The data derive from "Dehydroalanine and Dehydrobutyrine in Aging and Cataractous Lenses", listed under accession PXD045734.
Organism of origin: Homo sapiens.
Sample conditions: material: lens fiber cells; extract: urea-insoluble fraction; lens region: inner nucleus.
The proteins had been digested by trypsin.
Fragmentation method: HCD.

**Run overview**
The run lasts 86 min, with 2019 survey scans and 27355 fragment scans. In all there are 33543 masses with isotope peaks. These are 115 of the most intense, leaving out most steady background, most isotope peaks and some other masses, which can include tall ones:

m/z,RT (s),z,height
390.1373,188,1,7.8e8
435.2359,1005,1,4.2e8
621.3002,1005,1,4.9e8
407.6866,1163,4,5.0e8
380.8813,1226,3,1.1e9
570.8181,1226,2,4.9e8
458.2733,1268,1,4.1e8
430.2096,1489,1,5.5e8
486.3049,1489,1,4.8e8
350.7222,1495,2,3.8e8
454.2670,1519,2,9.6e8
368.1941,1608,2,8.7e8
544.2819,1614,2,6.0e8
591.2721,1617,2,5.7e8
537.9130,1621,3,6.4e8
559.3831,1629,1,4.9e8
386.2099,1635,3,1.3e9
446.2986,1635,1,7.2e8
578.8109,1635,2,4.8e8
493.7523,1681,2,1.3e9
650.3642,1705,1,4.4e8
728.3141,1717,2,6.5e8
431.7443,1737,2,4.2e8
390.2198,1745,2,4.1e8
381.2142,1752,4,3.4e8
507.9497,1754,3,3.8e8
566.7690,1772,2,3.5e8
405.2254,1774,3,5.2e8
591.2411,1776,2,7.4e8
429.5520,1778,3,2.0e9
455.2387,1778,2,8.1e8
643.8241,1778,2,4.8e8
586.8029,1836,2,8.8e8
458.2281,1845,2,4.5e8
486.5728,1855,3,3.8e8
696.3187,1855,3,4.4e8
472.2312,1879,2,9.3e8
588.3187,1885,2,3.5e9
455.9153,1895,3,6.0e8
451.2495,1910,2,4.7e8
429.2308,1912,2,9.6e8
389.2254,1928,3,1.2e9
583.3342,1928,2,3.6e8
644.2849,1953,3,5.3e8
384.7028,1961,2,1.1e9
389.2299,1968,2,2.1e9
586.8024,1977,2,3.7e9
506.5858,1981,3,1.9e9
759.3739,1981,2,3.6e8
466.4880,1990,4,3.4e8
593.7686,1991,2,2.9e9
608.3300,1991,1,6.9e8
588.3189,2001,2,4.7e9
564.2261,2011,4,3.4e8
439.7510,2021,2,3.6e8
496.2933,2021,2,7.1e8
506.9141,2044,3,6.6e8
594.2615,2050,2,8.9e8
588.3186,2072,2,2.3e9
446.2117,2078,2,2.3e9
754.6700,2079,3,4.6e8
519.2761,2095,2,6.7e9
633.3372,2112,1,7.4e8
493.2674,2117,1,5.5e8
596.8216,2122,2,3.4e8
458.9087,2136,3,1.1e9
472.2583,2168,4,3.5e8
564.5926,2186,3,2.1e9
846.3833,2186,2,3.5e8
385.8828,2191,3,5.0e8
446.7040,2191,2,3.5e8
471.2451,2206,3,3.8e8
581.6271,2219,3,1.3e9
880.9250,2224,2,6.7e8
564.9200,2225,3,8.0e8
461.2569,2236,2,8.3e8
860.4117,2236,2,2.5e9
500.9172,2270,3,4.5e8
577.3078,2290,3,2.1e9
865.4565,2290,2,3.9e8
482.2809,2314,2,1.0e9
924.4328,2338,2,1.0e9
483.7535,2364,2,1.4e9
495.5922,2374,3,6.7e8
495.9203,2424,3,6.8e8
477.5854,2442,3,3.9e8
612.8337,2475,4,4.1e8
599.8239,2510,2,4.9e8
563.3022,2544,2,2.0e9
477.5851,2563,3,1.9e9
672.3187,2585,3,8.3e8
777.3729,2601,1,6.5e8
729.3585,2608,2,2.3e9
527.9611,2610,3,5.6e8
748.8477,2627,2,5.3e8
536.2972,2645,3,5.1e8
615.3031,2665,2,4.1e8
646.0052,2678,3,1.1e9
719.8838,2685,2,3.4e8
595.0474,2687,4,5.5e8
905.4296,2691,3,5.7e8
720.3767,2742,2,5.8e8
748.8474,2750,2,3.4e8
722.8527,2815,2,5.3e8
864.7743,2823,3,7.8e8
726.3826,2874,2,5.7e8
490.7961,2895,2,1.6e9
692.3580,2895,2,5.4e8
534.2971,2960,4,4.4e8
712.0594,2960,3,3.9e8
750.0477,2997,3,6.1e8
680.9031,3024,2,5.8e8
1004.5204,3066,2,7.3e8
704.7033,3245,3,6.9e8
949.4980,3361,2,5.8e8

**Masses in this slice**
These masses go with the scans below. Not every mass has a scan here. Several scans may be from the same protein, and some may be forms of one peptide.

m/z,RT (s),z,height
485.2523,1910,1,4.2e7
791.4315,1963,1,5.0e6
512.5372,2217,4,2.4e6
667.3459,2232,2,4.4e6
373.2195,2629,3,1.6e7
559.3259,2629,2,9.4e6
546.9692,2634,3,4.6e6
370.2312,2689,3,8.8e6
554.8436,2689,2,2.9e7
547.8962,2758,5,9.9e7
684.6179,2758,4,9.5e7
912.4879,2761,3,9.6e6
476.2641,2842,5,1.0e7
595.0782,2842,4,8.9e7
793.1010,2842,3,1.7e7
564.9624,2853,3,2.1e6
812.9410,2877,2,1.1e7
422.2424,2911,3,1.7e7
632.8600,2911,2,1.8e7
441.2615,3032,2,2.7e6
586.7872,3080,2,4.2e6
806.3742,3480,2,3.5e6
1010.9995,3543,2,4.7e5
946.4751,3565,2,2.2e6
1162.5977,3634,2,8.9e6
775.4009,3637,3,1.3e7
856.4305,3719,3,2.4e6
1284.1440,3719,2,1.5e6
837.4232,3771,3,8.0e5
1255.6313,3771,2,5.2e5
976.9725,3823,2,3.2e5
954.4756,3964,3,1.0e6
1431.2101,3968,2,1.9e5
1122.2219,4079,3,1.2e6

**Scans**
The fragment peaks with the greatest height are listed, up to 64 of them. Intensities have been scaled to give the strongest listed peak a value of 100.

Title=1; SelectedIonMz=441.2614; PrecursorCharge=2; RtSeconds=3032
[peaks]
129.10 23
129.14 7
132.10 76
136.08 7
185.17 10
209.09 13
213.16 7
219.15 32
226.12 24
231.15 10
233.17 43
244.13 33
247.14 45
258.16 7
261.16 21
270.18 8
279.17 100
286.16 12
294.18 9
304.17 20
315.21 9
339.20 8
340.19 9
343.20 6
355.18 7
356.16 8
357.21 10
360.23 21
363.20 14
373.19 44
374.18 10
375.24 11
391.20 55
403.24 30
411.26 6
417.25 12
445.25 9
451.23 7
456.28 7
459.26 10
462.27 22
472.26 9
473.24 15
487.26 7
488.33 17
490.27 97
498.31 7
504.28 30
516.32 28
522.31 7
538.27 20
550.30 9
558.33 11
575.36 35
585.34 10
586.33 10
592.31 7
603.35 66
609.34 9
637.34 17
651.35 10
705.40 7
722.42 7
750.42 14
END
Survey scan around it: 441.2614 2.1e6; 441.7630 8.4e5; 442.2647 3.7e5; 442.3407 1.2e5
Matched peaks: 132.10 y1 +L; 279.17 y2 +F; 244.13 b2 +DK; 391.20 b3 +F; 490.27 b4 +V; 603.35 b5 +I; 750.42 b6 +F; 261.16 y2-H2O; 226.12 b2-H2O; 373.19 b3-H2O; 374.18 b3-NH3; 472.26 b4-H2O; 473.24 b4-NH3; 585.34 b5-H2O; 363.20 a3; 462.27 a4; 575.36 a5; 722.42 a6; 185.17 internal VI-CO; 213.16 internal VI; 219.15 internal FV-CO; 247.14 internal FV; 360.23 internal FVI; 375.24 internal KFV; 488.33 internal KFVI
Candidate peptides:
- DKFVIFL - confident, 98%
Protein: Alpha-crystallin A chain (CRYAA, P02489)

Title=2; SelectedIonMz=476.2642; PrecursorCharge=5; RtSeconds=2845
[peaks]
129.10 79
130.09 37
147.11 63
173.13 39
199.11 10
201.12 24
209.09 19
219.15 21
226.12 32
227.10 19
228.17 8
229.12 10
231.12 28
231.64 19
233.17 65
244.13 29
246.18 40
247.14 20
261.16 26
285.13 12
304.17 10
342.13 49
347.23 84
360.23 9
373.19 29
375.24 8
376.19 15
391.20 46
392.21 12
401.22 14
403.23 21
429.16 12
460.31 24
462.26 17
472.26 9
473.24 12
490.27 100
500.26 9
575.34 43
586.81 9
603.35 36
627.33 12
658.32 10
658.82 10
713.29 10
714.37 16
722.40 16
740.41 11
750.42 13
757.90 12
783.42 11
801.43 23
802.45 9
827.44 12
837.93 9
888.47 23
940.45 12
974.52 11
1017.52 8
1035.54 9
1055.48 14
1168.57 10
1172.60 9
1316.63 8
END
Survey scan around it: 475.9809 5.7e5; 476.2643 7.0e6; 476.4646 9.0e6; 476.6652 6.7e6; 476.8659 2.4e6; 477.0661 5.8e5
Against scan 1, this peptide measures about 1495.78 Da heavier. The peaks in common include that scan's b2, b3, b4, b5 and b6.
Matched peaks: 147.11 y1 +K; 246.18 y2 +V; 347.23 y3 +T; 460.31 y4 +L; 575.34 y5 +D; 801.43 y7 +PE; 401.22 y7^2+; 888.47 y8 +S; 1035.54 y9 +F; 1172.60 y10 +H; 757.90 y13^2+ +DVK; 244.13 b2 +DK; 391.20 b3 +F; 490.27 b4 +V; 603.35 b5 +I; 750.42 b6 +F; 129.10 y1-H2O; 130.09 y1-NH3; 228.17 y2-H2O; 783.42 y7-H2O; 1017.52 y9-H2O; 226.12 b2-H2O; 227.10 b2-NH3; 373.19 b3-H2O; 472.26 b4-H2O; 473.24 b4-NH3; 173.13 internal TV-CO; 201.12 internal TV; 219.15 internal FV-CO; 229.12 internal LD; 233.17 internal IF-CO; 247.14 internal FV; 261.16 internal IF; 285.13 internal HF; 342.13 internal PED; 360.23 internal FVI; 375.24 internal KFV; 376.19 internal FLD; 429.16 internal SPED; 500.26 internal KHFS
Candidate peptides:
- DKFVIFLDVKHFSPEDLTVK - confident, 99%
Protein: Alpha-crystallin A chain (CRYAA, P02489)

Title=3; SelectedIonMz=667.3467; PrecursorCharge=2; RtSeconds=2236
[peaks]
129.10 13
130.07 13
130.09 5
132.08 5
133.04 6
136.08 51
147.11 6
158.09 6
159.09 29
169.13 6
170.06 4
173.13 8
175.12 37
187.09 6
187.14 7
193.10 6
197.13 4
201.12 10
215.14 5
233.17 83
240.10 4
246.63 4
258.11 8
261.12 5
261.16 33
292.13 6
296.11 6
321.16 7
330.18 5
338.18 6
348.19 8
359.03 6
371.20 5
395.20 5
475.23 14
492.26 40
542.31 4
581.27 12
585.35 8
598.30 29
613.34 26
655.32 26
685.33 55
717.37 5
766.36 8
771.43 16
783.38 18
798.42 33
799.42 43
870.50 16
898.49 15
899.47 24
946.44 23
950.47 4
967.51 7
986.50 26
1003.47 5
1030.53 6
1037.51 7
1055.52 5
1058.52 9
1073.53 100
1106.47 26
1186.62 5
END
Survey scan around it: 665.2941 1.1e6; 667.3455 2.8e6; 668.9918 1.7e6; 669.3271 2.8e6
Matched peaks: 175.12 y1 +R; 338.18 y2 +Y; 598.30 y4 +PY; 685.33 y5 +S; 798.42 y6 +I; 899.47 y7 +T; 986.50 y8 +S; 1073.53 y9 +S; 1186.62 y10 +L; 261.16 b2 +FL; 348.19 b3 +S; 158.09 y1-NH3; 321.16 y2-NH3; 581.27 y4-NH3; 1055.52 y9-H2O; 330.18 b3-H2O; 233.17 a2; 173.13 internal LS-CO; 187.14 internal TI-CO; 197.13 internal TI-H2O; 201.12 internal LS; 215.14 internal TI; 261.12 internal PY; 136.08 Imm-Y
Candidate peptides:
- FLSSTISPYYR - confident, 99%
Protein: Alpha-crystallin A chain (CRYAA, P02489)

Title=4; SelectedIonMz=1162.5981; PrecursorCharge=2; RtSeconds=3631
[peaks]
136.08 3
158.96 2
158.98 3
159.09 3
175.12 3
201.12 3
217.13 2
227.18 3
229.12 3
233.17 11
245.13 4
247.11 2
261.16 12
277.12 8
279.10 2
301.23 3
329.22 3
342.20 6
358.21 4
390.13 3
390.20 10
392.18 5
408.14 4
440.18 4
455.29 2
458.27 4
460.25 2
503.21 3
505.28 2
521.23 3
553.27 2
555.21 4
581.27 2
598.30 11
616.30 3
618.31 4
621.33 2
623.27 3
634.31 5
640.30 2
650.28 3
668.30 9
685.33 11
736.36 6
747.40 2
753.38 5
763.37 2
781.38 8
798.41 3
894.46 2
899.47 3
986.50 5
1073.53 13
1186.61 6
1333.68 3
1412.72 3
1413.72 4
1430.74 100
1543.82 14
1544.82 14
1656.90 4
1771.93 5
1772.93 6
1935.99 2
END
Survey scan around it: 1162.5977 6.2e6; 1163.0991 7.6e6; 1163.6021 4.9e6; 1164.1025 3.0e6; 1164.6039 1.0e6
Relative to scan 3, the neutral mass is about 990.50 Da heavier. Shared peaks include scan 3's y1, y4, y5, y6, y7, y8, y9 and y10.
Matched peaks: 175.12 y1 +R; 598.30 y4 +PYY; 685.33 y5 +S; 798.41 y6 +I; 899.47 y7 +T; 986.50 y8 +S; 1073.53 y9 +S; 1186.61 y10 +L; 1333.68 y11 +F; 1430.74 y12 +P; 1543.82 y13 +L; 1656.90 y14 +L; 1771.93 y15 +D; 261.16 b2 +LF; 390.20 b3 +E; 553.27 b4 +Y; 668.30 b5 +D; 781.38 b6 +L; 894.46 b7 +L; 581.27 y4-NH3; 1412.72 y12-H2O; 650.28 b5-H2O; 763.37 b6-H2O; 233.17 a2; 640.30 a5; 753.38 a6; 201.12 internal LS; 217.13 internal PF-CO; 227.18 internal LL; 229.12 internal DL; 245.13 internal PF; 277.12 internal FE; 279.10 internal YD; 342.20 internal DLL; 358.21 internal LPF; 390.13 internal EYD-H2O; 392.18 internal YDL; 408.14 internal EYD; 440.18 internal FEY; 521.23 internal EYDL; 555.21 internal FEYD; 136.08 Imm-Y; 1413.72 y12-H2O 13C; 1544.82 y13 13C; 1772.93 y15 13C
Candidate peptides:
- LFEYDLLPFLSSTISPYYR - confident, 99%
Protein: Alpha-crystallin A chain (CRYAA, P02489)

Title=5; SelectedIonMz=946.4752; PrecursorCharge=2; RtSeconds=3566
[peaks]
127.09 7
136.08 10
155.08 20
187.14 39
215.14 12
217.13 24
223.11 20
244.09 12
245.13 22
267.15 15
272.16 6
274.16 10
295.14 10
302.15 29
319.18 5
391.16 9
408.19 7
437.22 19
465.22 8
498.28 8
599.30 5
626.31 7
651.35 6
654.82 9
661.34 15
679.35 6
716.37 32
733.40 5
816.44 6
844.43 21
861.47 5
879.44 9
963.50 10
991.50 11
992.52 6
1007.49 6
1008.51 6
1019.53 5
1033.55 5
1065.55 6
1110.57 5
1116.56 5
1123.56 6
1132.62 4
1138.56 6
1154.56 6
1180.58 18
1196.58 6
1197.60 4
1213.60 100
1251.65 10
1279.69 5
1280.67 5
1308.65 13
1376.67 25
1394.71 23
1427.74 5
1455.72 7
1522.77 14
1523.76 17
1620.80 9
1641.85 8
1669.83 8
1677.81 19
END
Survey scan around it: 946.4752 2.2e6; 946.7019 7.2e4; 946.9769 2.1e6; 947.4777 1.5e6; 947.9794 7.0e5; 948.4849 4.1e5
Matched peaks: 223.11 y2 +FG; 1116.56 y9; 1213.60 y10 +P; 1376.67 y11 +Y; 1523.76 y12 +F; 1620.80 y13 +P; 1677.81 y14 +G; 215.14 b2 +TL; 272.16 b3 +G; 679.35 b6 +PFY; 1019.53 b9 +PSR; 1132.62 b10 +L; 1279.69 b11 +F; 1394.71 b12 +D; 1522.77 b13 +Q; 1669.83 b14 +F; 1196.58 y10-NH3; 498.28 b5-H2O; 661.34 b6-H2O; 187.14 a2; 651.35 a6; 1641.85 a14; 127.09 internal GP-CO; 155.08 internal GP; 217.13 internal PF-CO; 244.09 internal DQ; 245.13 internal PF; 267.15 internal FF-CO; 295.14 internal FF; 302.15 internal GPF; 391.16 internal FDQ; 408.19 internal PFY; 465.22 internal GPFY; 716.37 internal PSRLFD; 136.08 Imm-Y
Candidate peptides:
- TLGPFYPSRLFDQFFG - confident, 99%
Protein: Alpha-crystallin A chain (CRYAA, P02489)

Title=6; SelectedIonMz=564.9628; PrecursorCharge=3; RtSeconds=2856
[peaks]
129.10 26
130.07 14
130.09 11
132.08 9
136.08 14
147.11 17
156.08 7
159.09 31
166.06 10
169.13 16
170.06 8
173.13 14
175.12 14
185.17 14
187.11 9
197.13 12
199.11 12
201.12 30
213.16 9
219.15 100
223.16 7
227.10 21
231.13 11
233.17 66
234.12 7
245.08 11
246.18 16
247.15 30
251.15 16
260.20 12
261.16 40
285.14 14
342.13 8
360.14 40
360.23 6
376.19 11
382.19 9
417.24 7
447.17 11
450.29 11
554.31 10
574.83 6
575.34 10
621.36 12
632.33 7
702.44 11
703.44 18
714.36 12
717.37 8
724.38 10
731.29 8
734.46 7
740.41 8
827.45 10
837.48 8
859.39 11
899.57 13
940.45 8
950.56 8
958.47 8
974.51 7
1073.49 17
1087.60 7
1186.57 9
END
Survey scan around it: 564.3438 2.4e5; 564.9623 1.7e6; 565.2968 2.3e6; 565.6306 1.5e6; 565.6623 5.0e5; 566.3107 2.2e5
Matched peaks: 360.14 y3 +PED; 447.17 y4 +S; 859.39 y7 +KHF; 958.47 y8 +V; 1073.49 y9 +D; 1186.57 y10 +L; 247.15 b2 +FV; 360.23 b3 +I; 245.08 y2-H2O; 342.13 y3-H2O; 940.45 y8-H2O; 219.15 a2; 376.19 internal FLD
Candidate peptides:
- FVIFLDVKHFSPED - confident, 99%
Protein: Alpha-crystallin A chain (CRYAA, P02489)

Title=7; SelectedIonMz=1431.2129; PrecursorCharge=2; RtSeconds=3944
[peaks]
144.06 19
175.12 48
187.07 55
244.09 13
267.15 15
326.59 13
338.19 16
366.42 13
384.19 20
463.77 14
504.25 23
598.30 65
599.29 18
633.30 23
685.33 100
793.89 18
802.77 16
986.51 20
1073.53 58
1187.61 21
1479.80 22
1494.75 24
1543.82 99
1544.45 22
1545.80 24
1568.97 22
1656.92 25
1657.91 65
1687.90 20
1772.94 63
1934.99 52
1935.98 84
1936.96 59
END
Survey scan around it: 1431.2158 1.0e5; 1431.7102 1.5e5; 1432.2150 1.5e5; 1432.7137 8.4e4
Relative to scan 4, this peptide measures about 537.23 Da heavier. The peaks in common include that scan's y1, y4, y5, y8, y9, y13 and y14.
Matched peaks: 175.12 y1 +R; 338.19 y2 +Y; 598.30 y4 +PY; 685.33 y5 +S; 986.51 y8 +STI; 1073.53 y9 +S; 1543.82 y13; 1656.92 y14 +L; 1934.99 y16 +YD; 633.30 b6-H2O; 267.15 a2; 187.07 internal GE; 244.09 internal GEG; 1935.98 y16 13C
Candidate peptides:
- FFGEGLFEYDLLPFLSSTISPYYR - probable, 90%
Protein: Alpha-crystallin A chain (CRYAA, P02489)

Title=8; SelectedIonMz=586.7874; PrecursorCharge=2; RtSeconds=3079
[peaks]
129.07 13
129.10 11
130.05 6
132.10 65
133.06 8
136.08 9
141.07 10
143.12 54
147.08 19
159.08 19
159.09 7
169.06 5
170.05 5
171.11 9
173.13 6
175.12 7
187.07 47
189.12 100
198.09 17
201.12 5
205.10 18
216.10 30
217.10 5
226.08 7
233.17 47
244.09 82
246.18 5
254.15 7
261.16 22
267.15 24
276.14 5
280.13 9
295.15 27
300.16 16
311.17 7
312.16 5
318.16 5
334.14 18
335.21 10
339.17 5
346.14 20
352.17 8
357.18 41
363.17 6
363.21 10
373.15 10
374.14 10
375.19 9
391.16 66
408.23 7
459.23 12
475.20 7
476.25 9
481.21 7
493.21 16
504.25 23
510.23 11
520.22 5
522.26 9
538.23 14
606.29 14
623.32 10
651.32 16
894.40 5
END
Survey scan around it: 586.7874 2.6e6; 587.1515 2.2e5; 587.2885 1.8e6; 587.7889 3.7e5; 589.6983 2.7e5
Matched peaks: 132.10 y1 +L; 189.12 y2 +G; 318.16 y3 +E; 375.19 y4 +G; 522.26 y5 +F; 261.16 b2 +LF; 504.25 b4 +DQ; 651.32 b5 +F; 171.11 y2-H2O; 300.16 y3-H2O; 357.18 y4-H2O; 894.40 y8-H2O; 233.17 a2; 476.25 a4; 623.32 a5; 226.08 internal GEG-H2O; 244.09 internal GEG; 334.14 internal FGE; 352.17 internal FFG; 391.16 internal FDQ; 481.21 internal FFGE; 538.23 internal FDQF
Candidate peptides:
- LFDQFFGEGL - confident, 99%
Protein: Alpha-crystallin A chain (CRYAA, P02489)

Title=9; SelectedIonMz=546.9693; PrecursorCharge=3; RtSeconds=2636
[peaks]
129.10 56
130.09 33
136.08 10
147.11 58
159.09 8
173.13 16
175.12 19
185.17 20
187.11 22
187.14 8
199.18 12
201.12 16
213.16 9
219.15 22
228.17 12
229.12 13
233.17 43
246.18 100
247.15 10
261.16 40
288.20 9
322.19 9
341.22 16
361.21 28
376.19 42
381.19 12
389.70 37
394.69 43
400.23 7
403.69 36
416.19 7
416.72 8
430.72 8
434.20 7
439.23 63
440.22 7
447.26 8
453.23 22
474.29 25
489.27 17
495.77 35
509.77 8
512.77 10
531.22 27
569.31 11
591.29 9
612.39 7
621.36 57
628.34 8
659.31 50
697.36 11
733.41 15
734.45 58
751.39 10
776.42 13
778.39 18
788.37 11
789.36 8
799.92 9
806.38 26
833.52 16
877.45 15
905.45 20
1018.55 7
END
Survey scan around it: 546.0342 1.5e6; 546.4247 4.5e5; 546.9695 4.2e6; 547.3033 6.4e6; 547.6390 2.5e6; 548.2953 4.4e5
Matched peaks: 147.11 y1 +K; 246.18 y2 +V; 361.21 y3 +D; 474.29 y4 +L; 621.36 y5 +F; 734.45 y6 +I; 833.52 y7 +V; 416.19 b3 +[Carbamidomethyl]-SDR; 531.22 b4 +D; 659.31 b5 +K; 806.38 b6 +F; 403.69 b6^2+; 905.45 b7 +V; 453.23 b7^2+; 509.77 b8^2+ +I; 697.36 b11^2+ +FLD; 129.10 y1-H2O; 130.09 y1-NH3; 228.17 y2-H2O; 788.37 b6-H2O; 394.69 b6-H2O^2+; 778.39 a6; 877.45 a7; 185.17 internal VI-CO; 201.12 internal LD-CO; 213.16 internal VI; 219.15 internal FV-CO; 229.12 internal LD; 233.17 internal IF-CO; 247.15 internal FV; 261.16 internal IF; 376.19 internal FLD; 400.23 internal RDK; 489.27 internal IFLD
Candidate peptides:
- [Carbamidomethyl]-SDRDKFVIFLDVK - possible, 55%
- SD[Carbamidomethyl]RDKFVIFLDVK - unlikely, 15%
Same sequence; the site is what is uncertain.
Protein: Alpha-crystallin A chain (CRYAA, P02489), if the peptide is right

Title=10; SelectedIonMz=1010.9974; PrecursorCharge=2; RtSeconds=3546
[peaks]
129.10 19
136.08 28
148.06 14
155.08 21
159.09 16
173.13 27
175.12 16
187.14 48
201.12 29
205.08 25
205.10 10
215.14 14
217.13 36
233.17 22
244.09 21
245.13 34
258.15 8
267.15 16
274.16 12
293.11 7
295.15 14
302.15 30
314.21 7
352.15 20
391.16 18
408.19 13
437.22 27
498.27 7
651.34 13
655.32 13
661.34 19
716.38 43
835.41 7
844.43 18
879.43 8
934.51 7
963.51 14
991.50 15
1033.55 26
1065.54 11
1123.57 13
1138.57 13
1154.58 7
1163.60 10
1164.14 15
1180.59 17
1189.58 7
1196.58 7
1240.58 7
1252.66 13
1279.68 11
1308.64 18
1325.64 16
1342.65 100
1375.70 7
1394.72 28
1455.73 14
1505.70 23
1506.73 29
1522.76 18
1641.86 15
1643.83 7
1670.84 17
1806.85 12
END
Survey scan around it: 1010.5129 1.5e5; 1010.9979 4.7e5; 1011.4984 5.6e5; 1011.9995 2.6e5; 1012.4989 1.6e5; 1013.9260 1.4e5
Against scan 5, the neutral mass is about 129.04 Da heavier. The peaks in common include scan 5's b2, b11, b12 and b13. Moved by the same mass: scan 5's y2 to 352.15 (y3 here), y10 to 1342.65 (y11 here), y11 to 1505.70 (y12 here), y14 to 1806.85 (y15 here).
Matched peaks: 148.06 y1 +E; 205.08 y2 +G; 352.15 y3 +F; 1342.65 y11; 1505.70 y12 +Y; 1806.85 y15 +GPF; 215.14 b2 +TL; 1279.68 b11; 1394.72 b12 +D; 1522.76 b13 +Q; 835.41 b14^2+ +F; 498.27 b5-H2O; 661.34 b6-H2O; 187.14 a2; 302.15 internal GPF; 391.16 internal FDQ; 408.19 internal PFY; 716.38 internal PSRLFD; 136.08 Imm-Y
Candidate peptides:
- TLGPFYPSRLFDQFFGE - confident, 99%
Protein: Alpha-crystallin A chain (CRYAA, P02489)

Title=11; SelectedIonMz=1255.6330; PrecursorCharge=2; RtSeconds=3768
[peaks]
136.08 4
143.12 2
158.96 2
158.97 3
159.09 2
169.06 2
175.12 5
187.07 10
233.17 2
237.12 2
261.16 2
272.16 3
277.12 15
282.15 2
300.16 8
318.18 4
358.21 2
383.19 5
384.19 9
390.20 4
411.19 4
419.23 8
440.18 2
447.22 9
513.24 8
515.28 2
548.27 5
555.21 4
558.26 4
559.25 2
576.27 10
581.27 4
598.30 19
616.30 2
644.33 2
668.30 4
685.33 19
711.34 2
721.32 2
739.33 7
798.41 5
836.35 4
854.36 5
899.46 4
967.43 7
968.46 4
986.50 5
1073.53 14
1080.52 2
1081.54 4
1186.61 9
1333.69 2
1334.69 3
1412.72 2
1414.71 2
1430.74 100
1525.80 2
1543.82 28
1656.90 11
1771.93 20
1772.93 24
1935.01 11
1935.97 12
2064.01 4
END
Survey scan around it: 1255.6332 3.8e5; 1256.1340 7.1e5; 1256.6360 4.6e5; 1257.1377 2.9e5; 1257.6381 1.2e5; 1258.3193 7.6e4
Relative to scan 4, the neutral mass is about 186.07 Da heavier. The peaks in common include that scan's y8, y9, y10, y11, y12, y13, y14 and y15. Moved by the same mass: scan 4's b2 to 447.22 (b4 here), b3 to 576.27 (b5 here), b4 to 739.33 (b6 here), b5 to 854.36 (b7 here), b6 to 967.43 (b8 here).
Matched peaks: 175.12 y1 +R; 598.30 y4 +PYY; 685.33 y5 +S; 798.41 y6 +I; 899.46 y7 +T; 986.50 y8 +S; 1073.53 y9 +S; 1186.61 y10 +L; 1333.69 y11 +F; 1430.74 y12 +P; 1543.82 y13 +L; 1656.90 y14 +L; 1771.93 y15 +D; 1935.01 y16 +Y; 187.07 b2 +EG; 300.16 b3 +L; 447.22 b4 +F; 576.27 b5 +E; 739.33 b6 +Y; 854.36 b7 +D; 967.43 b8 +L; 1080.52 b9 +L; 581.27 y4-NH3; 668.30 y5-NH3; 1412.72 y12-H2O; 1525.80 y13-H2O; 169.06 b2-H2O; 282.15 b3-H2O; 558.26 b5-H2O; 721.32 b6-H2O; 836.35 b7-H2O; 272.16 a3; 419.23 a4; 548.27 a5; 711.34 a6; 233.17 internal LF-CO; 261.16 internal LF; 277.12 internal FE; 318.18 internal GLF; 358.21 internal LPF; 390.20 internal LFE; 440.18 internal FEY; 555.21 internal FEYD; 136.08 Imm-Y; 1772.93 y15 13C
Candidate peptides:
- EGLFEYDLLPFLSSTISPYYR - confident, 99%
Protein: Alpha-crystallin A chain (CRYAA, P02489)

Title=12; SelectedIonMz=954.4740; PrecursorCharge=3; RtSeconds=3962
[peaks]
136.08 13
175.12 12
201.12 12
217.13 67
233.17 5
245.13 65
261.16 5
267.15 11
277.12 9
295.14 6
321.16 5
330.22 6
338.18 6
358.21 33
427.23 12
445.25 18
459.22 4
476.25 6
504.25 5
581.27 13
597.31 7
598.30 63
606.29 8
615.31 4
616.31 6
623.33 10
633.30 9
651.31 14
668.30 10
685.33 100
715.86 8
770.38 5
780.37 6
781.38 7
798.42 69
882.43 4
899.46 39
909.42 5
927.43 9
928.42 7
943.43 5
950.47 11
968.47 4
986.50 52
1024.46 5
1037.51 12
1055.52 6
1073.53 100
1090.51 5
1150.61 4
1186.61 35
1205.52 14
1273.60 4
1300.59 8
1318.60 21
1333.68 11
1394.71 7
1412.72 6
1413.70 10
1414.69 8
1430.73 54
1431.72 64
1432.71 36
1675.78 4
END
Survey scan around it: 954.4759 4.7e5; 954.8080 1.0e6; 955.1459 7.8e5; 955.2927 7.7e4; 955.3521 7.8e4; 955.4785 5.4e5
Same neutral mass as scan 7, at another charge and at about the same time. Shared peaks include that scan's y1, y2, y4, y5, y8 and y9.
Matched peaks: 175.12 y1 +R; 338.18 y2 +Y; 598.30 y4 +PY; 685.33 y5 +S; 798.42 y6 +I; 899.46 y7 +T; 986.50 y8 +S; 1073.53 y9 +S; 1186.61 y10 +L; 1333.68 y11 +F; 1430.73 y12 +P; 715.86 y12^2+; 295.14 b2 +FF; 651.31 b6; 927.43 b8 +FE; 1205.52 b10 +YD; 1318.60 b11 +L; 321.16 y2-NH3; 581.27 y4-NH3; 668.30 y5-NH3; 1055.52 y9-H2O; 1412.72 y12-H2O; 1413.70 y12-NH3; 633.30 b6-H2O; 780.37 b7-H2O; 909.42 b8-H2O; 1300.59 b11-H2O; 267.15 a2; 201.12 internal LS; 217.13 internal PF-CO; 233.17 internal LF-CO; 245.13 internal PF; 261.16 internal LF; 277.12 internal FE; 358.21 internal LPF; 445.25 internal PFLS; 136.08 Imm-Y; 1431.72 y12 13C
Candidate peptides:
- FFGEGLFEYDLLPFLSSTISPYYR - confident, 99%
Protein: Alpha-crystallin A chain (CRYAA, P02489)

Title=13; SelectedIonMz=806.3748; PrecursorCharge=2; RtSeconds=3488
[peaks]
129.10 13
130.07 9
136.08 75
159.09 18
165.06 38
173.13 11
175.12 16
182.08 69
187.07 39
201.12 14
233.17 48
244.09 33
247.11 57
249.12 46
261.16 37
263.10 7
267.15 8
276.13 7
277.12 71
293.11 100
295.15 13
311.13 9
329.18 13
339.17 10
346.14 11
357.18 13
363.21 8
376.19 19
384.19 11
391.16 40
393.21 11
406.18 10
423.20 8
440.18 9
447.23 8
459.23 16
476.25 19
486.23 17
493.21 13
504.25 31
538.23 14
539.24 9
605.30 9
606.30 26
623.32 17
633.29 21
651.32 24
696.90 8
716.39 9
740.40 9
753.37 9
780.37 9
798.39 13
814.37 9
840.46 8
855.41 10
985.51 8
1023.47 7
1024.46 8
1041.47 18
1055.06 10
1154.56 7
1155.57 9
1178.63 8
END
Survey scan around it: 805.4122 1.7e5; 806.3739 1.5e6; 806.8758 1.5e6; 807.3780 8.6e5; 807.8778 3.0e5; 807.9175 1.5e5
Against scan 8, the neutral mass is about 439.17 Da heavier. Recurring here: that scan's b2, b4 and b5. Moved by the same mass: that scan's y4 to 814.37 (y7 here).
Matched peaks: 182.08 y1 +Y; 311.13 y2 +E; 814.37 y7; 261.16 b2 +LF; 376.19 b3 +D; 504.25 b4 +Q; 651.32 b5 +F; 798.39 b6 +F; 855.41 b7 +G; 1041.47 b9 +EG; 1154.56 b10 +L; 293.11 y2-H2O; 440.18 y3-H2O; 486.23 b4-H2O; 633.29 b5-H2O; 780.37 b6-H2O; 1023.47 b9-H2O; 233.17 a2; 476.25 a4; 623.32 a5; 187.07 internal GE; 244.09 internal DQ; 249.12 internal FE-CO; 263.10 internal FD; 267.15 internal FF-CO; 276.13 internal QF; 277.12 internal FE; 295.15 internal FF; 357.18 internal GEGL; 391.16 internal FDQ; 447.23 internal EGLF; 136.08 Imm-Y; 1155.57 b10 13C
Candidate peptides:
- LFDQFFGEGLFEY - confident, 99%
Protein: Alpha-crystallin A chain (CRYAA, P02489)

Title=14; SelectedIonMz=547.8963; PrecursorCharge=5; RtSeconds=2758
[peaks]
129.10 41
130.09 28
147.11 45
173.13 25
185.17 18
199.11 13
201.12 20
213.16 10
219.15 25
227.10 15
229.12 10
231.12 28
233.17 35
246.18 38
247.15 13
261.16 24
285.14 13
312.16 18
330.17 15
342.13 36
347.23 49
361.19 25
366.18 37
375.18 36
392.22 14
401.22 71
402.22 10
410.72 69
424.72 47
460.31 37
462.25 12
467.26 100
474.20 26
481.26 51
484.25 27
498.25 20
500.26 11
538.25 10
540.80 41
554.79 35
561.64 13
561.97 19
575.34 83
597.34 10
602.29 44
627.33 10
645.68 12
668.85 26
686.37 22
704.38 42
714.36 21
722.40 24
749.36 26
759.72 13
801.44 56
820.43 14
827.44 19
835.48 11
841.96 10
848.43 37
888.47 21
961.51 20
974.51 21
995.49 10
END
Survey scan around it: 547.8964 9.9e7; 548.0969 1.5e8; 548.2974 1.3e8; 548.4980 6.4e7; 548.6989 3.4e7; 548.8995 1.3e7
Relative to scan 2, this peptide measures about 358.16 Da heavier. Recurring here: that scan's y1, y2, y3, y4, y5, y7, y7^2+ and y8. Shifted by that mass: that scan's b2 to 602.29 (b5 here), b3 to 749.36 (b6 here), b4 to 848.43 (b7 here), b5 to 961.51 (b8 here).
Matched peaks: 147.11 y1 +K; 246.18 y2 +V; 347.23 y3 +T; 460.31 y4 +L; 575.34 y5 +D; 704.38 y6 +E; 801.44 y7 +P; 401.22 y7^2+; 888.47 y8 +S; 467.26 y12^3+; 474.20 b4; 602.29 b5 +K; 749.36 b6 +F; 375.18 b6^2+; 848.43 b7 +V; 424.72 b7^2+; 961.51 b8 +I; 481.26 b8^2+; 554.79 b9^2+ +F; 668.85 b11^2+ +LD; 645.68 b16^3+; 129.10 y1-H2O; 130.09 y1-NH3; 686.37 y6-H2O; 392.22 y7-H2O^2+; 366.18 b6-H2O^2+; 841.96 b14-H2O^2+; 820.43 a7; 173.13 internal TV-CO; 185.17 internal VI-CO; 199.11 internal PE-CO; 201.12 internal TV; 213.16 internal VI; 219.15 internal FV-CO; 227.10 internal PE; 229.12 internal LD; 233.17 internal IF-CO; 247.15 internal FV; 261.16 internal IF; 285.14 internal HF; 312.16 internal DLT-H2O; 330.17 internal DLT; 342.13 internal PED; 500.26 internal KHFS
Candidate peptides:
- SDRDKFVIFLDVKHFSPEDLTVK - confident, 99%
Protein: Alpha-crystallin A chain (CRYAA, P02489)

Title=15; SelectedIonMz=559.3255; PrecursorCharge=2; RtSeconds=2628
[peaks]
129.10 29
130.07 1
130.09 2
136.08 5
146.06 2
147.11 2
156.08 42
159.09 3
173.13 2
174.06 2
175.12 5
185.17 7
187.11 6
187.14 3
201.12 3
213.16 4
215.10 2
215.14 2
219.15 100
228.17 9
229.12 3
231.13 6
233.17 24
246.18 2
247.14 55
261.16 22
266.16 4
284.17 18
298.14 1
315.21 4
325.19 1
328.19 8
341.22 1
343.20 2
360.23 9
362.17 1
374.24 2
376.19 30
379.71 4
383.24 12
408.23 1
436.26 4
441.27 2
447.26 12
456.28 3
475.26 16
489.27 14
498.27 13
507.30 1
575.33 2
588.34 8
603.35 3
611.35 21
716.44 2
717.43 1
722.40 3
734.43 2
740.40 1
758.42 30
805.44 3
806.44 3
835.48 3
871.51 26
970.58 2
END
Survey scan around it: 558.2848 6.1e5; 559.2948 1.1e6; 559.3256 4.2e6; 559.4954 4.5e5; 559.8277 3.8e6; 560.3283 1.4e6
Relative to scan 6, this peptide measures about 575.23 Da lighter. Recurring here: that scan's b2 and b3. Moved by the same mass: that scan's y8 to 383.24 (y3 here), y9 to 498.27 (y4 here), y10 to 611.35 (y5 here).
Matched peaks: 156.08 y1 +H; 284.17 y2 +K; 383.24 y3 +V; 498.27 y4 +D; 611.35 y5 +L; 758.42 y6 +F; 379.71 y6^2+; 871.51 y7 +I; 436.26 y7^2+; 970.58 y8 +V; 247.14 b2 +FV; 360.23 b3 +I; 507.30 b4 +F; 266.16 y2-H2O; 219.15 a2; 185.17 internal VI-CO; 187.11 internal DV-CO; 201.12 internal LD-CO; 213.16 internal VI; 215.10 internal DV; 228.17 internal VK; 229.12 internal LD; 233.17 internal IF-CO; 261.16 internal IF; 328.19 internal LDV; 343.20 internal DVK; 374.24 internal IFL; 376.19 internal FLD; 456.28 internal LDVK; 475.26 internal FLDV; 489.27 internal IFLD
Candidate peptides:
- FVIFLDVKH - confident, 99%
Protein: Alpha-crystallin A chain (CRYAA, P02489)

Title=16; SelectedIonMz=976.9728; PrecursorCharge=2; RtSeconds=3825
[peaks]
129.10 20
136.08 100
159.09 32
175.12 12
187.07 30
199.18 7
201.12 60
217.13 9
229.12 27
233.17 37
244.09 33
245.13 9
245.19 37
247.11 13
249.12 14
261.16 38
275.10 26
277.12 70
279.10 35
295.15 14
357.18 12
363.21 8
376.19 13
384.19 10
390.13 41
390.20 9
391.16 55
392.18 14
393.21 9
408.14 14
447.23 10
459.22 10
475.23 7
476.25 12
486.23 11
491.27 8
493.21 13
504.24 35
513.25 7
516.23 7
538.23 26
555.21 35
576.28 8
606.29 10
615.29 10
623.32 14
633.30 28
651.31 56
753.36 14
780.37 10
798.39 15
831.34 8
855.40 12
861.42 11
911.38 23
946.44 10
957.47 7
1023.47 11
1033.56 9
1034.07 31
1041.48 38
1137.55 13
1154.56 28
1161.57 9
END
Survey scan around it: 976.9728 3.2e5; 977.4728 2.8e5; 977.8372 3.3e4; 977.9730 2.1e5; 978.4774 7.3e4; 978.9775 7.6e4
Relative to scan 13, this peptide measures about 341.20 Da heavier. Shared peaks include that scan's b2, b3, b4, b5, b6, b7, b9 and b10.
Matched peaks: 245.19 y2 +LL; 261.16 b2 +LF; 376.19 b3 +D; 504.24 b4 +Q; 651.31 b5 +F; 798.39 b6 +F; 855.40 b7 +G; 1041.48 b9 +EG; 1154.56 b10 +L; 1137.55 y10-H2O; 486.23 b4-H2O; 633.30 b5-H2O; 780.37 b6-H2O; 1023.47 b9-H2O; 233.17 a2; 476.25 a4; 623.32 a5; 244.09 internal GEG; 357.18 internal GEGL; 390.13 internal EYD-H2O; 390.20 internal LFE; 391.16 internal FDQ; 392.18 internal YDL; 408.14 internal EYD; 447.23 internal EGLF; 538.23 internal FDQF; 555.21 internal FEYD; 136.08 Imm-Y
Candidate peptides:
- LFDQFFGEGLFEYDLL - confident, 99%
Protein: Alpha-crystallin A chain (CRYAA, P02489)

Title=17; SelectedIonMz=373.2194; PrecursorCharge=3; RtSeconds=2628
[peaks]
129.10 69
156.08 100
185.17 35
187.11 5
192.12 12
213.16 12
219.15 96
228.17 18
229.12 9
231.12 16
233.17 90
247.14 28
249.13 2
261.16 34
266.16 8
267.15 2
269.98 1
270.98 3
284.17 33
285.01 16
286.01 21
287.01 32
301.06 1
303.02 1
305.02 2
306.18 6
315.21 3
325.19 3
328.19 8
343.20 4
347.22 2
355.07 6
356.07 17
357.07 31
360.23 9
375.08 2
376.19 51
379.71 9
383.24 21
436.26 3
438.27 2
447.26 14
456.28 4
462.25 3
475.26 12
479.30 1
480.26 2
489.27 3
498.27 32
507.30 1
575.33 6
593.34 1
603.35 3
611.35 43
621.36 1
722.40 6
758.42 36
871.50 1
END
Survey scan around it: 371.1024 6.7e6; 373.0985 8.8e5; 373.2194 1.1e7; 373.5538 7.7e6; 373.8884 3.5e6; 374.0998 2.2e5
Same neutral mass as scan 15, at another charge and at about the same time. Recurring here: scan 15's y2, y3, y4, y5, y6, y6^2+, y7 and y7^2+.
Matched peaks: 156.08 y1 +H; 284.17 y2 +K; 383.24 y3 +V; 192.12 y3^2+; 498.27 y4 +D; 611.35 y5 +L; 306.18 y5^2+; 758.42 y6 +F; 379.71 y6^2+; 871.50 y7 +I; 436.26 y7^2+; 247.14 b2 +FV; 360.23 b3 +I; 507.30 b4 +F; 266.16 y2-H2O; 267.15 y2-NH3; 480.26 y4-H2O; 593.34 y5-H2O; 219.15 a2; 479.30 a4; 185.17 internal VI-CO; 213.16 internal VI; 228.17 internal VK; 229.12 internal LD; 233.17 internal IF-CO; 261.16 internal IF; 328.19 internal LDV; 343.20 internal DVK; 376.19 internal FLD; 456.28 internal LDVK; 475.26 internal FLDV; 489.27 internal IFLD
Candidate peptides:
- FVIFLDVKH - confident, 99%
Protein: Alpha-crystallin A chain (CRYAA, P02489)

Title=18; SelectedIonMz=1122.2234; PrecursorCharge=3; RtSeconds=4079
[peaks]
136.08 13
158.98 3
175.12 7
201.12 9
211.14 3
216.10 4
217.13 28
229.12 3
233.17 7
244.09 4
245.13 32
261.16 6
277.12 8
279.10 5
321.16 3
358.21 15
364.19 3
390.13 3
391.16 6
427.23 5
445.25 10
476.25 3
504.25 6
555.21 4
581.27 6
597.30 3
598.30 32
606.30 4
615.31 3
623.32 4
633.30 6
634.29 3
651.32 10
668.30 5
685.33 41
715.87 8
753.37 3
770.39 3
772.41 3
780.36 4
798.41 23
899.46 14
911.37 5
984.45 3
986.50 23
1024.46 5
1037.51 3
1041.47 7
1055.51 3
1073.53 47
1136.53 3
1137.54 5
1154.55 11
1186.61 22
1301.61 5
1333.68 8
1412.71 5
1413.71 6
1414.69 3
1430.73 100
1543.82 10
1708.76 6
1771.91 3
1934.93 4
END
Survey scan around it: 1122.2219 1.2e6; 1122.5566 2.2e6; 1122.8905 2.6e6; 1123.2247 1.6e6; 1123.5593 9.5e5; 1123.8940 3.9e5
Against scan 7, the neutral mass is about 503.24 Da heavier. Shared peaks include scan 7's y1, y4, y5, y8, y9 and y13.
Matched peaks: 175.12 y1 +R; 598.30 y4 +PYY; 685.33 y5 +S; 798.41 y6 +I; 899.46 y7 +T; 986.50 y8 +S; 1073.53 y9 +S; 1186.61 y10 +L; 1333.68 y11 +F; 1430.73 y12 +P; 715.87 y12^2+; 1543.82 y13 +L; 772.41 y13^2+; 261.16 b2 +LF; 504.25 b4 +DQ; 651.32 b5 +F; 984.45 b8 +FGE; 1041.47 b9 +G; 1154.55 b10 +L; 1301.61 b11 +F; 1708.76 b14 +EYD; 1934.93 b16 +LL; 321.16 y2-NH3; 581.27 y4-NH3; 1055.51 y9-H2O; 1413.71 y12-NH3; 633.30 b5-H2O; 634.29 b5-NH3; 780.36 b6-H2O; 1136.53 b10-H2O; 233.17 a2; 476.25 a4; 623.32 a5; 201.12 internal LS; 211.14 internal LP; 216.10 internal DQ-CO; 217.13 internal PF-CO; 229.12 internal DL; 244.09 internal DQ; 245.13 internal PF; 277.12 internal FE; 279.10 internal YD; 358.21 internal LPF; 391.16 internal FDQ; 445.25 internal PFLS; 555.21 internal FEYD; 136.08 Imm-Y
Candidate peptides:
- LFDQFFGEGLFEYDLLPFLSSTISPYYR - confident, 99%
Protein: Alpha-crystallin A chain (CRYAA, P02489)

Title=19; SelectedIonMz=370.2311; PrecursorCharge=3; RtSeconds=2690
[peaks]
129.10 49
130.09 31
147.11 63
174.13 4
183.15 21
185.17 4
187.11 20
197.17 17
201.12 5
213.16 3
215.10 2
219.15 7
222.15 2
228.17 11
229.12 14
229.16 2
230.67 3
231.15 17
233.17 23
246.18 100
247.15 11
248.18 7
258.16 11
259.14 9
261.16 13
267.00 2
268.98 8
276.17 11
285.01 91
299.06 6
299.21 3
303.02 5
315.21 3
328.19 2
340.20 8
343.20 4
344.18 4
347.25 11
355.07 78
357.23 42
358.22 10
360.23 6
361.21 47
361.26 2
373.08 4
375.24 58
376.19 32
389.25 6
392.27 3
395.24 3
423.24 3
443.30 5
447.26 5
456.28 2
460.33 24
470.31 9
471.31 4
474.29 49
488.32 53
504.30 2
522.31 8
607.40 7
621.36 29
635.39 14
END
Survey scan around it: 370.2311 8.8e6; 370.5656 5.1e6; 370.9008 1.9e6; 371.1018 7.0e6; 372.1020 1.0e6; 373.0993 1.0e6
Matched peaks: 147.11 y1 +K; 246.18 y2 +V; 361.21 y3 +D; 474.29 y4 +L; 621.36 y5 +F; 276.17 b2 +KF; 375.24 b3 +V; 488.32 b4 +I; 635.39 b5 +F; 129.10 y1-H2O; 130.09 y1-NH3; 228.17 y2-H2O; 229.16 y2-NH3; 343.20 y3-H2O; 344.18 y3-NH3; 456.28 y4-H2O; 258.16 b2-H2O; 259.14 b2-NH3; 357.23 b3-H2O; 358.22 b3-NH3; 470.31 b4-H2O; 248.18 a2; 347.25 a3; 460.33 a4; 607.40 a5; 185.17 internal VI-CO; 187.11 internal DV-CO; 201.12 internal LD-CO; 213.16 internal VI; 215.10 internal DV; 219.15 internal FV-CO; 229.12 internal LD; 233.17 internal IF-CO; 247.15 internal FV; 261.16 internal IF; 328.19 internal LDV; 360.23 internal FVI; 376.19 internal FLD
Candidate peptides:
- KFVIFLDVK - confident, 99%
Protein: Alpha-crystallin A chain (CRYAA, P02489)

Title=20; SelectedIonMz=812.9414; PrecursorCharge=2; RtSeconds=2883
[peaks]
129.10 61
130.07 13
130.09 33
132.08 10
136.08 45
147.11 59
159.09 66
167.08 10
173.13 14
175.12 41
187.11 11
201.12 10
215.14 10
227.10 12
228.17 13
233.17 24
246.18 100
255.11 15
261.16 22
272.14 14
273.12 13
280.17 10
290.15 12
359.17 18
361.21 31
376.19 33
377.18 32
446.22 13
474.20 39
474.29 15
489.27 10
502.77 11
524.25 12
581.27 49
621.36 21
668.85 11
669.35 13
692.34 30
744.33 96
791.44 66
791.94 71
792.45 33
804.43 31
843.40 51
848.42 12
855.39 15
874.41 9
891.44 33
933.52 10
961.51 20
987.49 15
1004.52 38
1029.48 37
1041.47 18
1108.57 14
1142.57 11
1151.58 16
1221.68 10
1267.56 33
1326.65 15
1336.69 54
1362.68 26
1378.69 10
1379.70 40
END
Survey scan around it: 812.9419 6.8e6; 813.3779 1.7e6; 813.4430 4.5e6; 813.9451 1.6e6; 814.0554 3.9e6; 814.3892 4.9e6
Against scan 19, this peptide measures about 516.20 Da heavier. Shared peaks include scan 19's y1, y2, y3, y4 and y5. Shifted by that mass: that scan's b3 to 891.44 (b7 here), b4 to 1004.52 (b8 here), b5 to 1151.58 (b9 here).
Matched peaks: 147.11 y1 +K; 246.18 y2 +V; 361.21 y3 +D; 474.29 y4 +L; 621.36 y5 +F; 359.17 b3 +SDR; 474.20 b4 +D; 891.44 b7 +K[Carbamyl]FV; 446.22 b7^2+; 1004.52 b8 +I; 502.77 b8^2+; 1151.58 b9 +F; 1379.70 b11 +LD; 129.10 y1-H2O; 130.09 y1-NH3; 228.17 y2-H2O; 874.41 b7-NH3; 987.49 b8-NH3; 1362.68 b11-NH3; 804.43 prec-NH3^2+; 376.19 internal FLD; 489.27 internal IFLD
Candidate peptides:
- SDRDK[Carbamyl]FVIFLDVK - likely, 75%
Protein: Alpha-crystallin A chain (CRYAA, P02489), if the peptide is right

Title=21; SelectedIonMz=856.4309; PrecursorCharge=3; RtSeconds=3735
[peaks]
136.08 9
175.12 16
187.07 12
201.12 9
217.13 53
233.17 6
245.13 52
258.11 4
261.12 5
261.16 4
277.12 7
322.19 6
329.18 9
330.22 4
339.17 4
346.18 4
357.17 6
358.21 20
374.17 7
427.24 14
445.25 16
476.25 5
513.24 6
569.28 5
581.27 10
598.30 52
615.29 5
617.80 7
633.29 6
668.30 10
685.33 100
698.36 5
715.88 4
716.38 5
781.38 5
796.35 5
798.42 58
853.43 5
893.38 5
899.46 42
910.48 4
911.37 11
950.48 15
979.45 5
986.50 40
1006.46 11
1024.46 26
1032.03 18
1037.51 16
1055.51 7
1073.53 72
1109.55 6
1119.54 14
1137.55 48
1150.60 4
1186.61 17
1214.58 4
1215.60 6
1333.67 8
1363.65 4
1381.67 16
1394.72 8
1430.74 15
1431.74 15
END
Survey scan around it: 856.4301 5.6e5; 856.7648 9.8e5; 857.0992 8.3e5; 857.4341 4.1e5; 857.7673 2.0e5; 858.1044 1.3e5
Relative to scan 11, the neutral mass is about 57.02 Da heavier. The peaks in common include that scan's y5, y6, y7, y8, y9, y10, y11 and y12. Moved by the same mass: that scan's b3 to 357.17 (b4 here), b5 to 633.29 (b6 here), b6 to 796.35 (b7 here), b7 to 911.37 (b8 here), b8 to 1024.46 (b9 here).
Matched peaks: 175.12 y1 +R; 598.30 y4 +PYY; 685.33 y5 +S; 798.42 y6 +I; 899.46 y7 +T; 986.50 y8 +S; 1073.53 y9 +S; 1186.61 y10 +L; 1333.67 y11 +F; 1430.74 y12 +P; 715.88 y12^2+; 187.07 b2 +GE; 357.17 b4 +GL; 633.29 b6 +FE; 796.35 b7 +Y; 911.37 b8 +D; 1024.46 b9 +L; 1137.55 b10 +L; 1381.67 b12 +PF; 581.27 y4-NH3; 668.30 y5-NH3; 781.38 y6-NH3; 1055.51 y9-H2O; 339.17 b4-H2O; 1006.46 b9-H2O; 1119.54 b10-H2O; 1363.65 b12-H2O; 329.18 a4; 1109.55 a10; 201.12 internal LS; 217.13 internal PF-CO; 233.17 internal LF-CO; 245.13 internal PF; 261.12 internal PY; 261.16 internal LF; 277.12 internal FE; 358.21 internal LPF; 445.25 internal PFLS; 136.08 Imm-Y; 716.38 y12^2+ 13C; 1431.74 y12 13C
Candidate peptides:
- GEGLFEYDLLPFLSSTISPYYR - confident, 99%
Protein: Alpha-crystallin A chain (CRYAA, P02489)

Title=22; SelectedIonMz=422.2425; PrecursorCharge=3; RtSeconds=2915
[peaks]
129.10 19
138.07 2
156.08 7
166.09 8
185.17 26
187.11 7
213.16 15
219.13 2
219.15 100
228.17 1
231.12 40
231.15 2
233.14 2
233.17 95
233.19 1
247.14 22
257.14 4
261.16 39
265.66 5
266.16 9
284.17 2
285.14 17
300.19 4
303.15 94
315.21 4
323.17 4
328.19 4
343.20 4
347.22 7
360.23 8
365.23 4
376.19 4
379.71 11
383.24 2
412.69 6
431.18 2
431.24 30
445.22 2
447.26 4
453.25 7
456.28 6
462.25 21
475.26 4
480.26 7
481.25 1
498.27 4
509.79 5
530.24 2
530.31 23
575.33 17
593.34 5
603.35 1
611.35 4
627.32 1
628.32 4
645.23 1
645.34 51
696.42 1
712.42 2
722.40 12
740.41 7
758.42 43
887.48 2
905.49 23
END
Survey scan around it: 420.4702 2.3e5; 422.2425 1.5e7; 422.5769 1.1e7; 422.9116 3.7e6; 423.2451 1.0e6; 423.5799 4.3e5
Against scan 15, this peptide measures about 147.07 Da heavier. The peaks in common include scan 15's b2 and b3. Moved by the same mass: scan 15's y1 to 303.15 (y2 here), y2 to 431.24 (y3 here), y3 to 530.31 (y4 here), y4 to 645.34 (y5 here), y5 to 758.42 (y6 here).
Matched peaks: 166.09 y1 +F; 303.15 y2 +H; 431.24 y3 +K; 530.31 y4 +V; 265.66 y4^2+; 645.34 y5 +D; 323.17 y5^2+; 758.42 y6 +L; 379.71 y6^2+; 905.49 y7 +F; 453.25 y7^2+; 509.79 y8^2+ +I; 247.14 b2 +FV; 360.23 b3 +I; 285.14 y2-H2O; 627.32 y5-H2O; 740.41 y6-H2O; 887.48 y7-H2O; 219.15 a2; 185.17 internal VI-CO; 213.16 internal VI; 228.17 internal VK; 233.17 internal IF-CO; 261.16 internal IF; 266.16 internal KH; 328.19 internal LDV; 343.20 internal DVK; 365.23 internal VKH; 376.19 internal FLD; 456.28 internal LDVK; 475.26 internal FLDV; 480.26 internal DVKH
Candidate peptides:
- FVIFLDVKHF - confident, 99%
Protein: Alpha-crystallin A chain (CRYAA, P02489)

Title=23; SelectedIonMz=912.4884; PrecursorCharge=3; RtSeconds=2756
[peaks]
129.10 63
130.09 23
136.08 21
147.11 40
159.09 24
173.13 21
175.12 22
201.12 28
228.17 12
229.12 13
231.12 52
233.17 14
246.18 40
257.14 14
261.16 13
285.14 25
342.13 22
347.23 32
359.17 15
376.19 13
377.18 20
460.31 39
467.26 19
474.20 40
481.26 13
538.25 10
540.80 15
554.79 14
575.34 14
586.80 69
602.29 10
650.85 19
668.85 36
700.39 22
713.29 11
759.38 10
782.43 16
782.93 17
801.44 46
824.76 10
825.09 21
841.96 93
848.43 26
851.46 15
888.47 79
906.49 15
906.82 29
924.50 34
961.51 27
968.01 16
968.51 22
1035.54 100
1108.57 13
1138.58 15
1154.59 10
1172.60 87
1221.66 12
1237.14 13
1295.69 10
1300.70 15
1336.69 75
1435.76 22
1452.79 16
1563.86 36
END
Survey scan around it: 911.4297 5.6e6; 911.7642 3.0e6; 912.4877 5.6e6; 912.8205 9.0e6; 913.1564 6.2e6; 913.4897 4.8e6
The same neutral mass as scan 14, at another charge and at about the same time. The peaks in common include scan 14's b11^2+, y1, y2, y3, y4, y5, y7 and y8.
Matched peaks: 147.11 y1 +K; 246.18 y2 +V; 347.23 y3 +T; 460.31 y4 +L; 575.34 y5 +D; 801.44 y7 +PE; 888.47 y8 +S; 1035.54 y9 +F; 1172.60 y10 +H; 586.80 y10^2+; 1300.70 y11 +K; 650.85 y11^2+; 700.39 y12^2+ +V; 359.17 b3 +SDR; 474.20 b4 +D; 602.29 b5 +K; 848.43 b7 +FV; 961.51 b8 +I; 481.26 b8^2+; 1108.57 b9 +F; 554.79 b9^2+; 1221.66 b10 +L; 1336.69 b11 +D; 668.85 b11^2+; 1435.76 b12 +V; 1563.86 b13 +K; 782.43 b13^2+; 924.50 b15^2+ +HF; 968.01 b16^2+ +S; 1138.58 b19^2+ +PED; 129.10 y1-H2O; 130.09 y1-NH3; 228.17 y2-H2O; 1154.59 y10-H2O; 841.96 b14-H2O^2+; 906.49 prec-H2O^3+; 906.82 prec-NH3^3+; 173.13 internal TV-CO; 201.12 internal TV; 229.12 internal LD; 233.17 internal IF-CO; 257.14 internal HF-CO; 261.16 internal IF; 285.14 internal HF; 342.13 internal PED; 376.19 internal FLD; 782.93 b13^2+ 13C; 968.51 b16^2+ 13C
Candidate peptides:
- SDRDKFVIFLDVKHFSPEDLTVK - confident, 99%
Protein: Alpha-crystallin A chain (CRYAA, P02489)

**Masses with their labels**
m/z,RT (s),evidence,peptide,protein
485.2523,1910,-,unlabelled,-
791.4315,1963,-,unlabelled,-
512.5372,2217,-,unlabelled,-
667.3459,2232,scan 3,FLSSTISPYYR,CRYAA
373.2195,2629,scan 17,FVIFLDVKH,CRYAA
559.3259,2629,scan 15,FVIFLDVKH,CRYAA
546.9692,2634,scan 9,[Carbamidomethyl]-SDRDKFVIFLDVK (uncertain),"CRYAA, if the peptide is right"
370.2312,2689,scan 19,KFVIFLDVK,CRYAA
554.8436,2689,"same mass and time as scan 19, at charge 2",KFVIFLDVK,CRYAA
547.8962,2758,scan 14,SDRDKFVIFLDVKHFSPEDLTVK,CRYAA
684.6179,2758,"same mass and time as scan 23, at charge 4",SDRDKFVIFLDVKHFSPEDLTVK,CRYAA
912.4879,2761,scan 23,SDRDKFVIFLDVKHFSPEDLTVK,CRYAA
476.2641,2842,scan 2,DKFVIFLDVKHFSPEDLTVK,CRYAA
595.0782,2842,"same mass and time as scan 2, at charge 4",DKFVIFLDVKHFSPEDLTVK,CRYAA
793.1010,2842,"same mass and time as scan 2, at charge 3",DKFVIFLDVKHFSPEDLTVK,CRYAA
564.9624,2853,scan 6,FVIFLDVKHFSPED,CRYAA
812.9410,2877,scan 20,SDRDK[Carbamyl]FVIFLDVK (uncertain),"CRYAA, if the peptide is right"
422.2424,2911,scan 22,FVIFLDVKHF,CRYAA
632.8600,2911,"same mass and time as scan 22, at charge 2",FVIFLDVKHF,CRYAA
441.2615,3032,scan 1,DKFVIFL,CRYAA
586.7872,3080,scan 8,LFDQFFGEGL,CRYAA
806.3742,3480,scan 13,LFDQFFGEGLFEY,CRYAA
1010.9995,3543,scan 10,TLGPFYPSRLFDQFFGE,CRYAA
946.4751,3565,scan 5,TLGPFYPSRLFDQFFG,CRYAA
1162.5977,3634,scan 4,LFEYDLLPFLSSTISPYYR,CRYAA
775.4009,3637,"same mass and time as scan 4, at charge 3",LFEYDLLPFLSSTISPYYR,CRYAA
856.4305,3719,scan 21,GEGLFEYDLLPFLSSTISPYYR,CRYAA
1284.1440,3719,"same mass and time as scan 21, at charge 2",GEGLFEYDLLPFLSSTISPYYR,CRYAA
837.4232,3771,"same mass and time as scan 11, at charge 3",EGLFEYDLLPFLSSTISPYYR,CRYAA
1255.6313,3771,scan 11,EGLFEYDLLPFLSSTISPYYR,CRYAA
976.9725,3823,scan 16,LFDQFFGEGLFEYDLL,CRYAA
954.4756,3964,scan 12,FFGEGLFEYDLLPFLSSTISPYYR,CRYAA
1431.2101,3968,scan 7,FFGEGLFEYDLLPFLSSTISPYYR,CRYAA
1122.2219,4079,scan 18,LFDQFFGEGLFEYDLLPFLSSTISPYYR,CRYAA

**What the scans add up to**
- Scans 1, 2, 3, 4, 5, 6, 7, 8, 10, 11, 12, 13, 14, 15, 16, 17, 18, 19, 21, 22 and 23: 18 peptides of Alpha-crystallin A chain (CRYAA, P02489). These scans cover residues 13-49 and 66-88 of its 173 residues. Scans 9 and 20 may belong here too.